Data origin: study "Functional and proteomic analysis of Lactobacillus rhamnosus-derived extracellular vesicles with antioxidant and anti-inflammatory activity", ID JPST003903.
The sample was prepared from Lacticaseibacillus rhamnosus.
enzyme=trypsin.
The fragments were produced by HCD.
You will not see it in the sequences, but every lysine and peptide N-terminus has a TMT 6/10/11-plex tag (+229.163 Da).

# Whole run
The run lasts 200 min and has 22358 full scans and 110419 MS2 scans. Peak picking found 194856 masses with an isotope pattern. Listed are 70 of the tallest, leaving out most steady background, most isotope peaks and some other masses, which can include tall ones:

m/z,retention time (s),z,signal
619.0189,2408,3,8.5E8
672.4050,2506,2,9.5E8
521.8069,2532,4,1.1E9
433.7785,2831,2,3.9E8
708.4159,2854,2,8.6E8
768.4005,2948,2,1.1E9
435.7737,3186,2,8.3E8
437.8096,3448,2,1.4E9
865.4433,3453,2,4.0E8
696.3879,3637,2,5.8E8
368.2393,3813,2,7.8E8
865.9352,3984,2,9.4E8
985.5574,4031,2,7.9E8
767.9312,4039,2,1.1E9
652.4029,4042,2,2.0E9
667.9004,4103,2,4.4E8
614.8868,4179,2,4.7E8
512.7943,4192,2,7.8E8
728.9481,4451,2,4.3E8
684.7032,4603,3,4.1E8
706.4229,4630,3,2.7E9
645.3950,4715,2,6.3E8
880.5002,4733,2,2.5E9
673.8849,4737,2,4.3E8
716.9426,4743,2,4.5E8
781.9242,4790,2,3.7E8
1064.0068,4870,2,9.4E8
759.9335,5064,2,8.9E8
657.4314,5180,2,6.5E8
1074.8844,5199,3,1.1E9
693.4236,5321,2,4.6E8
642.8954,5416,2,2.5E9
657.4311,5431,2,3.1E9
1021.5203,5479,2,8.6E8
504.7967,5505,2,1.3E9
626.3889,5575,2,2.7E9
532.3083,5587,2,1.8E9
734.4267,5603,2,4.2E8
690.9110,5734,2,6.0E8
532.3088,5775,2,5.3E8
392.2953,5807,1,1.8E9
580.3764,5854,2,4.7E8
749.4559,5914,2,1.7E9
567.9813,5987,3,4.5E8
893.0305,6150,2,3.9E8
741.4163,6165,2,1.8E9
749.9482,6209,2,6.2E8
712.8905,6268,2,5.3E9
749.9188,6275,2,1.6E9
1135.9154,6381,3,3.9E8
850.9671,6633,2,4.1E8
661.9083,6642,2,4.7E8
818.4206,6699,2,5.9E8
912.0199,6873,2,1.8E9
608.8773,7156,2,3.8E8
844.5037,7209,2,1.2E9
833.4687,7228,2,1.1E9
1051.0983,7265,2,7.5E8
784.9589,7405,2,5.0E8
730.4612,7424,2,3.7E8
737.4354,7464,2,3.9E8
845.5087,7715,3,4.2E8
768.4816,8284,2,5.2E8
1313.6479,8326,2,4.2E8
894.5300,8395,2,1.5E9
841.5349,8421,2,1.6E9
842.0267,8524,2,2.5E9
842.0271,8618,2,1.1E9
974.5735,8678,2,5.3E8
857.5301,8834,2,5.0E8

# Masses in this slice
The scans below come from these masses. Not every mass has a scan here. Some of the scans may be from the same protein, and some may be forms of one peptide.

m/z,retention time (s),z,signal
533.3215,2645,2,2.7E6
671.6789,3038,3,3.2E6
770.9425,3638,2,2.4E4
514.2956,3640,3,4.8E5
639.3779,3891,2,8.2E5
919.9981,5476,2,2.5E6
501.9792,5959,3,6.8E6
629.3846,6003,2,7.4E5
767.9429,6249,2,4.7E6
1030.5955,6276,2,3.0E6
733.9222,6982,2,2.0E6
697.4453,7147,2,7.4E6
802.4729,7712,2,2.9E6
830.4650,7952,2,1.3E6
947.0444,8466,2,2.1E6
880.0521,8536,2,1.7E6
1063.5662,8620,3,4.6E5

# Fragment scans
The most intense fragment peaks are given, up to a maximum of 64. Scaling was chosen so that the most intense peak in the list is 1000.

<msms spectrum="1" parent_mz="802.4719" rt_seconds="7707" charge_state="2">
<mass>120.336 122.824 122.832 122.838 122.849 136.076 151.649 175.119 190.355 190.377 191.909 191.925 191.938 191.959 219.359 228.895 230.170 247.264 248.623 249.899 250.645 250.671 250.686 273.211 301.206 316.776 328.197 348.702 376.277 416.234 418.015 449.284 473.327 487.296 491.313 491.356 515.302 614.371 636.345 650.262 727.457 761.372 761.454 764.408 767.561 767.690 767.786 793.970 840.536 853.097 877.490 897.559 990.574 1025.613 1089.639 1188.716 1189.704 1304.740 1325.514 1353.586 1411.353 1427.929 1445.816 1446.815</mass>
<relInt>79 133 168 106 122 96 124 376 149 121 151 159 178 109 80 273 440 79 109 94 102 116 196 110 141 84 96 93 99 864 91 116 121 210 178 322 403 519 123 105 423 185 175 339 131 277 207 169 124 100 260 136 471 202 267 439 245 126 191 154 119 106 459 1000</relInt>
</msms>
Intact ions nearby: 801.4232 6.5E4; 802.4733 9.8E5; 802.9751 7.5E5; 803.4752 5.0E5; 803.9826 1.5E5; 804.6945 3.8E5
Fragment annotation: y1+ (175.119), y6+ (636.345), y8+ (764.408), y9+ (877.490), y10+ (990.574), y11+ (1089.639), y12+ (1188.716), b1+ (301.206), b2+ (416.234), b3+ (515.302), b4+ (614.371), b5+ (727.457), b6+ (840.536), b7+ (897.559), b9+ (1025.613), y3-NH3+ (328.197), a1+ (273.211), Y immonium (136.076), intact tag (230.170)
First choice: ADVVILGAGYAGIR
Match confidence: 99%
From: NAD(P)/FAD-dependent oxidoreductase (E6L36_01920, A0A853J5E9)

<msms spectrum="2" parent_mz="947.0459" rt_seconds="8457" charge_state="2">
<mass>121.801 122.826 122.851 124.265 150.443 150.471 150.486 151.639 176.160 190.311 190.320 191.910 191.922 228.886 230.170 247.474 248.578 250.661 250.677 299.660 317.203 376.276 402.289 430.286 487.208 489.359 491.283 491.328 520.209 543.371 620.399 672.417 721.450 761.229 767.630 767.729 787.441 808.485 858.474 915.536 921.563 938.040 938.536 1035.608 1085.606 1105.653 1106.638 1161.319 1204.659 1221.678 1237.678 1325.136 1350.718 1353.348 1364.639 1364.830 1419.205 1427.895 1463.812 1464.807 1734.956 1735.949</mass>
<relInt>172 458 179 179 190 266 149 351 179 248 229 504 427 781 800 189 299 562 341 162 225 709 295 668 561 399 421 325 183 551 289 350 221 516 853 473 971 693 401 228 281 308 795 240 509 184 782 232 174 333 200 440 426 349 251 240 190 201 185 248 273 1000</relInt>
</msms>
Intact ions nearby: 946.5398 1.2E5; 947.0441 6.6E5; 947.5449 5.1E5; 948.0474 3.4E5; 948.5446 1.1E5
Fragment annotation: y1+ (376.276), y2+ (489.359), y3+ (620.399), y4+ (721.450), y5+ (808.485), y6+ (921.563), y7+ (1035.608), y8+ (1106.638), y9+ (1221.678), y10+ (1350.718), y11+ (1463.812), b1+ (317.203), b2+ (430.286), b3+ (543.371), b4+ (672.417), b5+ (787.441), b6+ (858.474), b8+ (1085.606), y9-NH3+ (1204.659), a2+ (402.289), precursor-H2O++ (938.040), precursor-NH3++ (938.536), intact tag (230.170), y11+ isotope (1464.807)
First choice: SLLEDANLSTMLK
Match confidence: 99%
From: NAD(P)/FAD-dependent oxidoreductase (E6L36_01920, A0A853J5E9)

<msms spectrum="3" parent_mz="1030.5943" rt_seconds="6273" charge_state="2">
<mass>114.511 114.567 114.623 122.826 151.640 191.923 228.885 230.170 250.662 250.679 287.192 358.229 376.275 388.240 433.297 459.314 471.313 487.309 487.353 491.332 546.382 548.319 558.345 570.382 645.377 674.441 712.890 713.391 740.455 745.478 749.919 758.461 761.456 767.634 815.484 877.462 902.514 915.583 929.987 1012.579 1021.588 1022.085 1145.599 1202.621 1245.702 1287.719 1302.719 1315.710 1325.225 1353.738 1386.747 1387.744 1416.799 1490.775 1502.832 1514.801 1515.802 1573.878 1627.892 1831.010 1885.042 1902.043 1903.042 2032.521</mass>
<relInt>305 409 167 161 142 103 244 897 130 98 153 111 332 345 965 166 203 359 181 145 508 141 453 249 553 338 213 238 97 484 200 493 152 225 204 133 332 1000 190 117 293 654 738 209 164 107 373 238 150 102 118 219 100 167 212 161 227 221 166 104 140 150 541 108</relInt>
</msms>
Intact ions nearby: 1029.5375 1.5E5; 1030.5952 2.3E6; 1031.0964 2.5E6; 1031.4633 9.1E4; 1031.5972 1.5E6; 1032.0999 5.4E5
Fragment annotation: y1+ (376.275), y2+ (433.297), y3+ (546.382), y4+ (674.441), y5+ (745.478), y7+ (915.583), y10+ (1245.702), y11+ (1302.719), y13+ (1502.832), y14+ (1573.878), b1+ (287.192), b2+ (388.240), b3+ (487.309), b4+ (558.345), b5+ (645.377), b6+ (758.461), b7+ (815.484), b8+ (902.514), b10+ (1145.599), b11+ (1202.621), b12+ (1315.710), b13+ (1386.747), b14+ (1514.801), b15+ (1627.892), b6-H2O+ (740.455), a3+ (459.314), a12+ (1287.719), precursor-H2O++ (1021.588), precursor-NH3++ (1022.085), intact tag (230.170), b14+ isotope (1515.802)
First choice: GTVASLGSQDGIAQIGK
Match confidence: 99%
From: NAD(P)/FAD-dependent oxidoreductase (E6L36_01920, A0A853J5E9)

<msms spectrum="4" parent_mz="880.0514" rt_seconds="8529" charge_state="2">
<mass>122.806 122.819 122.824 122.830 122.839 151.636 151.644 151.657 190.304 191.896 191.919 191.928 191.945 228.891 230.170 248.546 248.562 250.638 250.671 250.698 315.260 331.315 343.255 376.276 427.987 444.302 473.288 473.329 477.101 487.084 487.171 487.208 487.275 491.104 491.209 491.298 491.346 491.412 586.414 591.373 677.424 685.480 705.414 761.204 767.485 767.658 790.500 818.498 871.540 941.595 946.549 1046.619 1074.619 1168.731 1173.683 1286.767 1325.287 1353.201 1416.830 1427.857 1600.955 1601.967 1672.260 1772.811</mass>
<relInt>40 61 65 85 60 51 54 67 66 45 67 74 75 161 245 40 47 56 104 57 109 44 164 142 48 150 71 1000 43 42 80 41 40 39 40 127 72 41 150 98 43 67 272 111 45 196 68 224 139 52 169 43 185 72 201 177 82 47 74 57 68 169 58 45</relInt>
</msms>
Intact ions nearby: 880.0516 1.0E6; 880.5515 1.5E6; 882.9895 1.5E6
Fragment annotation: y1+ (376.276), y2+ (473.329), y3+ (586.414), y4+ (685.480), y6+ (941.595), y8+ (1168.731), y10+ (1416.830), b1+ (343.255), b2+ (444.302), b3+ (591.373), b4+ (705.414), b5+ (818.498), b6+ (946.549), b7+ (1074.619), b8+ (1173.683), b9+ (1286.767), a1+ (315.260), a5+ (790.500), a7+ (1046.619), precursor-NH3++ (871.540), intact tag (230.170)
First choice: ITFNIQQVLPK
Match confidence: 99%
From: NAD(P)/FAD-dependent oxidoreductase (E6L36_01920, A0A853J5E9)

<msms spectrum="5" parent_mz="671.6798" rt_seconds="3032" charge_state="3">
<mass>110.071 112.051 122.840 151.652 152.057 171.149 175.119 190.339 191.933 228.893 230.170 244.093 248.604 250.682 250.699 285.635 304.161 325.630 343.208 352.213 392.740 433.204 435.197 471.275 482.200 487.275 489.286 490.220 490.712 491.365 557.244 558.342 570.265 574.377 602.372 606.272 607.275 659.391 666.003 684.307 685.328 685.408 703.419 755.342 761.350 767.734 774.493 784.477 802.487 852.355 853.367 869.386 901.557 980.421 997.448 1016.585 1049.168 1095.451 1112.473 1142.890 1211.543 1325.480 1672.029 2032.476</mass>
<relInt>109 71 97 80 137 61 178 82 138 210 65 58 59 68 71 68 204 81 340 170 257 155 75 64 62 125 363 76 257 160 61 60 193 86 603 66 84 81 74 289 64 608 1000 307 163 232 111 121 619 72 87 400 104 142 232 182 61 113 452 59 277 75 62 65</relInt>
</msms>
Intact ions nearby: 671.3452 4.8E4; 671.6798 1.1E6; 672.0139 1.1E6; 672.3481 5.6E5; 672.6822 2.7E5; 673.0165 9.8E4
Fragment annotation: y1+ (175.119), y2+ (304.161), y3+ (433.204), y4+ (570.265), y4++ (285.635), y5+ (684.307), y6+ (755.342), y7+ (869.386), y7++ (435.197), y8+ (997.448), y9+ (1112.473), y10+ (1211.543), y10++ (606.272), b3+ (489.286), b4+ (602.372), b5+ (703.419), b6+ (802.487), b7+ (901.557), b8+ (1016.585), y7-NH3+ (852.355), y8-NH3+ (980.421), y8-H2O++ (490.220), y8-NH3++ (490.712), y9-NH3+ (1095.451), b3-H2O+ (471.275), b5-H2O+ (685.408), b6-H2O+ (784.477), a4+ (574.377), a6+ (774.493), precursor-NH3+++ (666.003), int. DQ (244.093), H immonium (110.071), intact tag (230.170)
First choice: GTTLTVVDQNANHEER
Match confidence: 99%
From: NAD(P)/FAD-dependent oxidoreductase (E6L36_01920, A0A853J5E9)

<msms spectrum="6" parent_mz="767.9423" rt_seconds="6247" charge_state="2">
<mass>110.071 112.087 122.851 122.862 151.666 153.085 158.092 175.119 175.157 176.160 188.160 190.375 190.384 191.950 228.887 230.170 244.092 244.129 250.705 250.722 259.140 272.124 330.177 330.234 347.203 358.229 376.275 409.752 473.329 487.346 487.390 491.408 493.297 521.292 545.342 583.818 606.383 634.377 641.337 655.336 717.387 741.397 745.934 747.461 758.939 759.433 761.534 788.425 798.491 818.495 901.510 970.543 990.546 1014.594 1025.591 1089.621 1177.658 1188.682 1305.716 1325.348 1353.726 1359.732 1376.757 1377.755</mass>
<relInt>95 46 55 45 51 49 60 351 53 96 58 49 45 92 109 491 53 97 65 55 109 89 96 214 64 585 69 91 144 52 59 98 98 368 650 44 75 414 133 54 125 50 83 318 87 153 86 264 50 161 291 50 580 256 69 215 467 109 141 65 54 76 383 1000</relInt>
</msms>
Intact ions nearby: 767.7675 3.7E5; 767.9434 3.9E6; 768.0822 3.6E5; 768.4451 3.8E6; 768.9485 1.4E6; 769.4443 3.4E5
Fragment annotation: y1+ (175.119), y3+ (347.203), y5+ (545.342), y7+ (717.387), y8+ (788.425), y9+ (901.510), y10+ (1014.594), y11+ (1177.658), b1+ (358.229), b2+ (521.292), b3+ (634.377), b4+ (747.461), b5+ (818.495), b7+ (990.546), b8+ (1089.621), b9+ (1188.682), y1-NH3+ (158.092), y2-NH3+ (259.140), y3-NH3+ (330.177), a1+ (330.234), a2+ (493.297), a3+ (606.383), precursor-H2O++ (758.939), precursor-NH3++ (759.433), int. AGD (244.092), int. GDV (272.124), R-NH3 immonium (112.087), intact tag (230.170)
First choice: QYLLAGDVVATR
Match confidence: 99%
From: DUF2507 domain-containing protein (BWR10_03660, A0AAP8LVQ4)

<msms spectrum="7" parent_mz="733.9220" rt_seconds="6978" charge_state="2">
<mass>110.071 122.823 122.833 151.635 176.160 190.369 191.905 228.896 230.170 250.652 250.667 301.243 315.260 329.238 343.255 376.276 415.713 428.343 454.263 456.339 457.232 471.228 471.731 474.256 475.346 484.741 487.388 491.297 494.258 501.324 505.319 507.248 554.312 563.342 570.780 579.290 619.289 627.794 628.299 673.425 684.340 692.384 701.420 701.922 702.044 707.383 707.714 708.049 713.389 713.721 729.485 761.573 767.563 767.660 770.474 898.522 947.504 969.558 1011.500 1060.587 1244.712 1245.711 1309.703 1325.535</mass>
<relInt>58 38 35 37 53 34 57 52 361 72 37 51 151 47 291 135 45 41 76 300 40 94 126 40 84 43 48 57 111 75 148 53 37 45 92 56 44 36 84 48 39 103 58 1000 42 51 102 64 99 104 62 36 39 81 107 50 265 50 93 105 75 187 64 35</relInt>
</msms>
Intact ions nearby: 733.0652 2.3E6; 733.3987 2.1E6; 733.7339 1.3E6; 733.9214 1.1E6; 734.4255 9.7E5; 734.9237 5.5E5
Fragment annotation: y1+ (376.276), y2+ (505.319), y6+ (1011.500), b1+ (343.255), b2+ (456.339), y6-CH4SO+ (947.504), y7-CH4SO+ (1060.587), b6-CH4SO+ (898.522), a1+ (315.260), a2+ (428.343), precursor-CH4SO++ (701.922), intact tag (230.170)
First choice: ILPM[+15.9949]FDEK
Match confidence: 50%
From: NAD(P)/FAD-dependent oxidoreductase (E6L36_01920, A0A853J5E9), if the peptide is right

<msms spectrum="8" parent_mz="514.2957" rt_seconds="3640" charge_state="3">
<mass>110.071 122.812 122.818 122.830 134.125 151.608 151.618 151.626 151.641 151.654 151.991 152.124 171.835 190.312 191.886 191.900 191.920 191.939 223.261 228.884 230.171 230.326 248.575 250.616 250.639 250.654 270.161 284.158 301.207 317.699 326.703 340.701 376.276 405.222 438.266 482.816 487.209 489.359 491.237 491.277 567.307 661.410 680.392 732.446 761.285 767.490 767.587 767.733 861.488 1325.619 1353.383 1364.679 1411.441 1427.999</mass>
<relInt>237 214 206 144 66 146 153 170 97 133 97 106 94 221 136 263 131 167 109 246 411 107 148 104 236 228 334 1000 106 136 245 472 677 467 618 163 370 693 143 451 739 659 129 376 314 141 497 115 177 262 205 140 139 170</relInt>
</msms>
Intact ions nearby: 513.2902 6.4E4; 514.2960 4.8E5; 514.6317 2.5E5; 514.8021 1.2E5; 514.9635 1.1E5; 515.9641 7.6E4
Fragment annotation: y1+ (376.276), y2+ (489.359), y4+ (661.410), y5+ (732.446), y6+ (861.488), b1+ (301.207), b2+ (438.266), b3+ (567.307), b3++ (284.158), b4+ (680.392), b4++ (340.701), b5++ (405.222), H immonium (110.071), intact tag (230.171)
First choice: AHELEAGDLK
Match confidence: 99%
From: DNA-directed RNA polymerase subunit omega (rpoZ, A0A0E3D3V7)

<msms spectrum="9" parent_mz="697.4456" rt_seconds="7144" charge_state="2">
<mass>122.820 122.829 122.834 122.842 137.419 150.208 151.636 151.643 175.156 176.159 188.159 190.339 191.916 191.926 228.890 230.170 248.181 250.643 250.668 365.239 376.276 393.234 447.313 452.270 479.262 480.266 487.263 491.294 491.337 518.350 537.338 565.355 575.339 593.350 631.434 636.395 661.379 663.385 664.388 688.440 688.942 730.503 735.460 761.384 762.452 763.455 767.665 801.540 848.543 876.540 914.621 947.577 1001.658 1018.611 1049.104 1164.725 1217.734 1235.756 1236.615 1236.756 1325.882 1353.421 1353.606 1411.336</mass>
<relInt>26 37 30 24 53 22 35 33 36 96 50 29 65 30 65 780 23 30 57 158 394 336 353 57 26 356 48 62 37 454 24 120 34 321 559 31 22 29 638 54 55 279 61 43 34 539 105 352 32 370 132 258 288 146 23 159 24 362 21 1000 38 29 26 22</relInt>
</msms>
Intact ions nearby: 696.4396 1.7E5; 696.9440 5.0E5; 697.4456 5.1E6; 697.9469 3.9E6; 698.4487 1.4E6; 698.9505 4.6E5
Fragment annotation: y1+ (376.276), y2+ (447.313), y3+ (518.350), y4+ (631.434), y5+ (730.503), y6+ (801.540), y7+ (914.621), y8+ (1001.658), b1+ (393.234), b2+ (480.266), b3+ (593.350), b4+ (664.388), b5+ (763.455), b6+ (876.540), b7+ (947.577), b8+ (1018.611), b3-H2O+ (575.339), a1+ (365.239), a2+ (452.270), a3+ (565.355), a4+ (636.395), a5+ (735.460), a6+ (848.543), precursor-H2O++ (688.440), intact tag (230.170), precursor-H2O++ isotope (688.942)
First choice: YSLAVLAAK
Match confidence: 99%
From: DNA-directed RNA polymerase subunit omega (rpoZ, A0A0E3D3V7)

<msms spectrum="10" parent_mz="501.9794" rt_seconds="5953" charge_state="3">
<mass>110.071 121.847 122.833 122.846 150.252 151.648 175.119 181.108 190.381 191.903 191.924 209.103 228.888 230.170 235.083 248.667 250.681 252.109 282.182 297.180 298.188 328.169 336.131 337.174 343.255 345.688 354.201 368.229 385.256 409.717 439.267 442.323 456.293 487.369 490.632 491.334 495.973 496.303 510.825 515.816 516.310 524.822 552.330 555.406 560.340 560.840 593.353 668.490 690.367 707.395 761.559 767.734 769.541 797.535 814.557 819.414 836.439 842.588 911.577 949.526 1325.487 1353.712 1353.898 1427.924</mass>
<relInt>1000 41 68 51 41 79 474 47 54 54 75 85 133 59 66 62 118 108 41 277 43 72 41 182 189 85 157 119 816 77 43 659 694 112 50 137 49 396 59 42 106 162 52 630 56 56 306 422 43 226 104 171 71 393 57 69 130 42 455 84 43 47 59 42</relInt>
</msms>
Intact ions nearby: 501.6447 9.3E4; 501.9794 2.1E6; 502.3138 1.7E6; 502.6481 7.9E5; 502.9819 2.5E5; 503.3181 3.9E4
Fragment annotation: y1+ (175.119), y3+ (385.256), y4+ (456.293), y5+ (593.353), y5++ (297.180), y6+ (707.395), y6++ (354.201), y7+ (836.439), y8+ (949.526), b1+ (343.255), b2+ (442.323), b3+ (555.406), b4+ (668.490), b5+ (797.535), b6+ (911.577), b7++ (524.822), b8++ (560.340), y3-NH3+ (368.229), y4-NH3+ (439.267), y6-NH3+ (690.367), y6-NH3++ (345.688), y7-NH3+ (819.414), y7-H2O++ (409.717), b7-H2O++ (515.816), b7-NH3++ (516.310), a5+ (769.541), precursor-H2O+++ (495.973), precursor-NH3+++ (496.303), int. HA-CO (181.108), int. HA (209.103), int. NH (252.109), int. APL (282.182), H immonium (110.071), intact tag (230.170), b8++ isotope (560.840)
First choice: LVILENHAPLR
Match confidence: 99%
From: NAD(P)/FAD-dependent oxidoreductase (E6L36_01920, A0A853J5E9)

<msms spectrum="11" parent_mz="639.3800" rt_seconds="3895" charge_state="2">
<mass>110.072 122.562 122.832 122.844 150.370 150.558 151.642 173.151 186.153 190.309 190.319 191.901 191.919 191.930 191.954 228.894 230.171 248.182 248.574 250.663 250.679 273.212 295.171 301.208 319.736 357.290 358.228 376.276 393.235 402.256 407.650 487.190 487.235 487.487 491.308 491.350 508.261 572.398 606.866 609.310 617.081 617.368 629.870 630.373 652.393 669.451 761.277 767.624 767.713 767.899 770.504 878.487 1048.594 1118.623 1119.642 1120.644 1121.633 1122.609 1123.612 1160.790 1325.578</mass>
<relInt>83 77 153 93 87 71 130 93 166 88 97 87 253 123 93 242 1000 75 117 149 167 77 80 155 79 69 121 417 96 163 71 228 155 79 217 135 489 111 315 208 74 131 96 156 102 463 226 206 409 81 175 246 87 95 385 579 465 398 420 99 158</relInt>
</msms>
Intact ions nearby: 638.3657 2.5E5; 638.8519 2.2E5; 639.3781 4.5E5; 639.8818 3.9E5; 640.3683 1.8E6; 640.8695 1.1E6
Fragment annotation: y1+ (376.276), y3+ (572.398), y4+ (669.451), y5+ (770.504), b1+ (393.235), b2+ (508.261), b3+ (609.310), precursor-H2O++ (630.373), intact tag (230.171)
First choice: YDTPPVK
Match confidence: 95%
From: NAD(P)/FAD-dependent oxidoreductase (E6L36_01920, A0A853J5E9)

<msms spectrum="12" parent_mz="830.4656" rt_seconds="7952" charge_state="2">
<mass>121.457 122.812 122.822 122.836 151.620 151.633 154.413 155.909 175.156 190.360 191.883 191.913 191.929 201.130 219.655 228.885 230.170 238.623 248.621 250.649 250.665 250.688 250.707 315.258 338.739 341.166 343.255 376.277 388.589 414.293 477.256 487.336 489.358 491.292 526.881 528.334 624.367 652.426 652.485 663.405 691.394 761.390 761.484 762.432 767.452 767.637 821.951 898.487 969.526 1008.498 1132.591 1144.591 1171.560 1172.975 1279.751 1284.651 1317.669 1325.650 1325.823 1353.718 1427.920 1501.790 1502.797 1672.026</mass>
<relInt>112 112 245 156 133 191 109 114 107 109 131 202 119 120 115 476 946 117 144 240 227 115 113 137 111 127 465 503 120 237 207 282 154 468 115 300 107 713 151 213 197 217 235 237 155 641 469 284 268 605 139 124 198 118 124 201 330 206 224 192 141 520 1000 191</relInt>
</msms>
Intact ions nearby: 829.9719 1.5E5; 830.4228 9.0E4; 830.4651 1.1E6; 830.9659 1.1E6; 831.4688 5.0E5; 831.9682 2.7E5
Fragment annotation: y1+ (376.277), y2+ (489.358), y3+ (652.426), y4+ (767.452), y5+ (898.487), y6+ (969.526), y7+ (1132.591), y9+ (1317.669), b1+ (343.255), b2+ (414.293), b3+ (528.334), b4+ (691.394), b5+ (762.432), b7+ (1008.498), b8+ (1171.560), b9+ (1284.651), a1+ (315.258), a4+ (663.405), precursor-NH3++ (821.951), intact tag (230.170)
First choice: LANYAMDYLK
Match confidence: 99%
From: NAD(P)/FAD-dependent oxidoreductase (E6L36_01920, A0A853J5E9)

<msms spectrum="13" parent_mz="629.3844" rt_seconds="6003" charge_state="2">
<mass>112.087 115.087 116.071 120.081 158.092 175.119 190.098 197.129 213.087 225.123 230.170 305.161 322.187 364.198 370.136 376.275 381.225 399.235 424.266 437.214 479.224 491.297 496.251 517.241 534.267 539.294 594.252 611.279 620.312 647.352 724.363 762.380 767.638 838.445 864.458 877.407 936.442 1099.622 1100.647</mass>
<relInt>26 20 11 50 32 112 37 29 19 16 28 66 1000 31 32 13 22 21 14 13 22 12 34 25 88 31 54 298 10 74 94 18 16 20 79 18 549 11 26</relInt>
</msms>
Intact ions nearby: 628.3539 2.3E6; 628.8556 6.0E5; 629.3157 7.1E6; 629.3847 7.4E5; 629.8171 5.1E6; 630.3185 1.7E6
Fragment annotation: y1+ (376.275), y6-H2O++ (424.266), F immonium (120.081), intact tag (230.170)
First choice: YTGFIAK
Match confidence: 60%
From: NAD(P)/FAD-dependent oxidoreductase (E6L36_01920, A0A853J5E9), if the peptide is right

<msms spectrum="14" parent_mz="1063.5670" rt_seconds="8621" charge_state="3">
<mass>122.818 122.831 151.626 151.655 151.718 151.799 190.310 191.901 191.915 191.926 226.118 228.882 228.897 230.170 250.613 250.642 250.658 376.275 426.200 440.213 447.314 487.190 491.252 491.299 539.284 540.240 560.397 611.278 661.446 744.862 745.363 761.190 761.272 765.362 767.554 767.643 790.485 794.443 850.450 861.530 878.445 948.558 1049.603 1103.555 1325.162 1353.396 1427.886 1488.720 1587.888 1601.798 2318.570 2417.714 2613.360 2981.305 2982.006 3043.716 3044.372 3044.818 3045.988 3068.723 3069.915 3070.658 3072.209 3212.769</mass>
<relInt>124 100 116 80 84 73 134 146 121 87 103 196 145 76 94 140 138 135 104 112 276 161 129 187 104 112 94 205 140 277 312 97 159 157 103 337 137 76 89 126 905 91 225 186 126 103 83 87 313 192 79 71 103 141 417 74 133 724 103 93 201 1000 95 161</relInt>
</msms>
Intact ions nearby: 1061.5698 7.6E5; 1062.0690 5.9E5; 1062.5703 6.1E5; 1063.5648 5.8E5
Fragment annotation: y1+ (376.275), y2+ (447.314), y3+ (560.397), y4+ (661.446), y5+ (790.485), y6+ (861.530), y7+ (948.558), y8+ (1049.603), y13+ (1587.888), y13++ (794.443), b5+ (765.362), b6+ (878.445), b9+ (1103.555), b13+ (1488.720), b14+ (1601.798), a6+ (850.450), int. PGA (226.118), int. PGAAE (426.200), int. PLDN (440.213), int. PLDNV (539.284), int. PGAAEN (540.240), intact tag (230.170)
First choice: SEDFGLPGAAENALPLDNVTSAETIAK
Match confidence: 99%
From: NAD(P)/FAD-dependent oxidoreductase (E6L36_01920, A0A853J5E9)

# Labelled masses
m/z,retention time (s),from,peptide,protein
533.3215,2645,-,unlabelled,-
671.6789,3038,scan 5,GTTLTVVDQNANHEER,NAD(P)/FAD-dependent oxidoreductase (A0A853J5E9)
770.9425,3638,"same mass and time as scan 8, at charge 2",AHELEAGDLK,rpoZ
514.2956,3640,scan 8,AHELEAGDLK,rpoZ
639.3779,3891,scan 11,YDTPPVK,NAD(P)/FAD-dependent oxidoreductase (A0A853J5E9)
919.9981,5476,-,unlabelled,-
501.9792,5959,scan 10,LVILENHAPLR,NAD(P)/FAD-dependent oxidoreductase (A0A853J5E9)
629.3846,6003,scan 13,YTGFIAK (uncertain),"NAD(P)/FAD-dependent oxidoreductase (A0A853J5E9), if the peptide is right"
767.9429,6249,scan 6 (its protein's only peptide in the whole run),QYLLAGDVVATR,DUF2507 domain-containing protein (A0AAP8LVQ4) (rests on one peptide)
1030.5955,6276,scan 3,GTVASLGSQDGIAQIGK,NAD(P)/FAD-dependent oxidoreductase (A0A853J5E9)
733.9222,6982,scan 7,ILPM[+15.9949]FDEK (uncertain),"NAD(P)/FAD-dependent oxidoreductase (A0A853J5E9), if the peptide is right"
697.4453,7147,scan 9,YSLAVLAAK,rpoZ
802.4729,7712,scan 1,ADVVILGAGYAGIR,NAD(P)/FAD-dependent oxidoreductase (A0A853J5E9)
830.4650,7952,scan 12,LANYAMDYLK,NAD(P)/FAD-dependent oxidoreductase (A0A853J5E9)
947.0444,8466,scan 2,SLLEDANLSTMLK,NAD(P)/FAD-dependent oxidoreductase (A0A853J5E9)
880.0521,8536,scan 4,ITFNIQQVLPK,NAD(P)/FAD-dependent oxidoreductase (A0A853J5E9)
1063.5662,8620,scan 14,SEDFGLPGAAENALPLDNVTSAETIAK,NAD(P)/FAD-dependent oxidoreductase (A0A853J5E9)

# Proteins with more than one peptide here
- Scans 1, 2, 3, 4, 5, 10, 11, 12 and 14: 9 peptides of NAD(P)/FAD-dependent oxidoreductase (E6L36_01920, A0A853J5E9). These scans cover residues 2-15, 27-42, 58-68, 86-96, 108-134, 181-187, 205-214, 341-357 and 377-389 of its 395 residues. Scans 7 and 13 may belong here too.
- Scans 8 and 9: 2 peptides of DNA-directed RNA polymerase subunit omega (rpoZ, A0A0E3D3V7). These scans cover residues 18-26 and 28-37 of its 80 residues.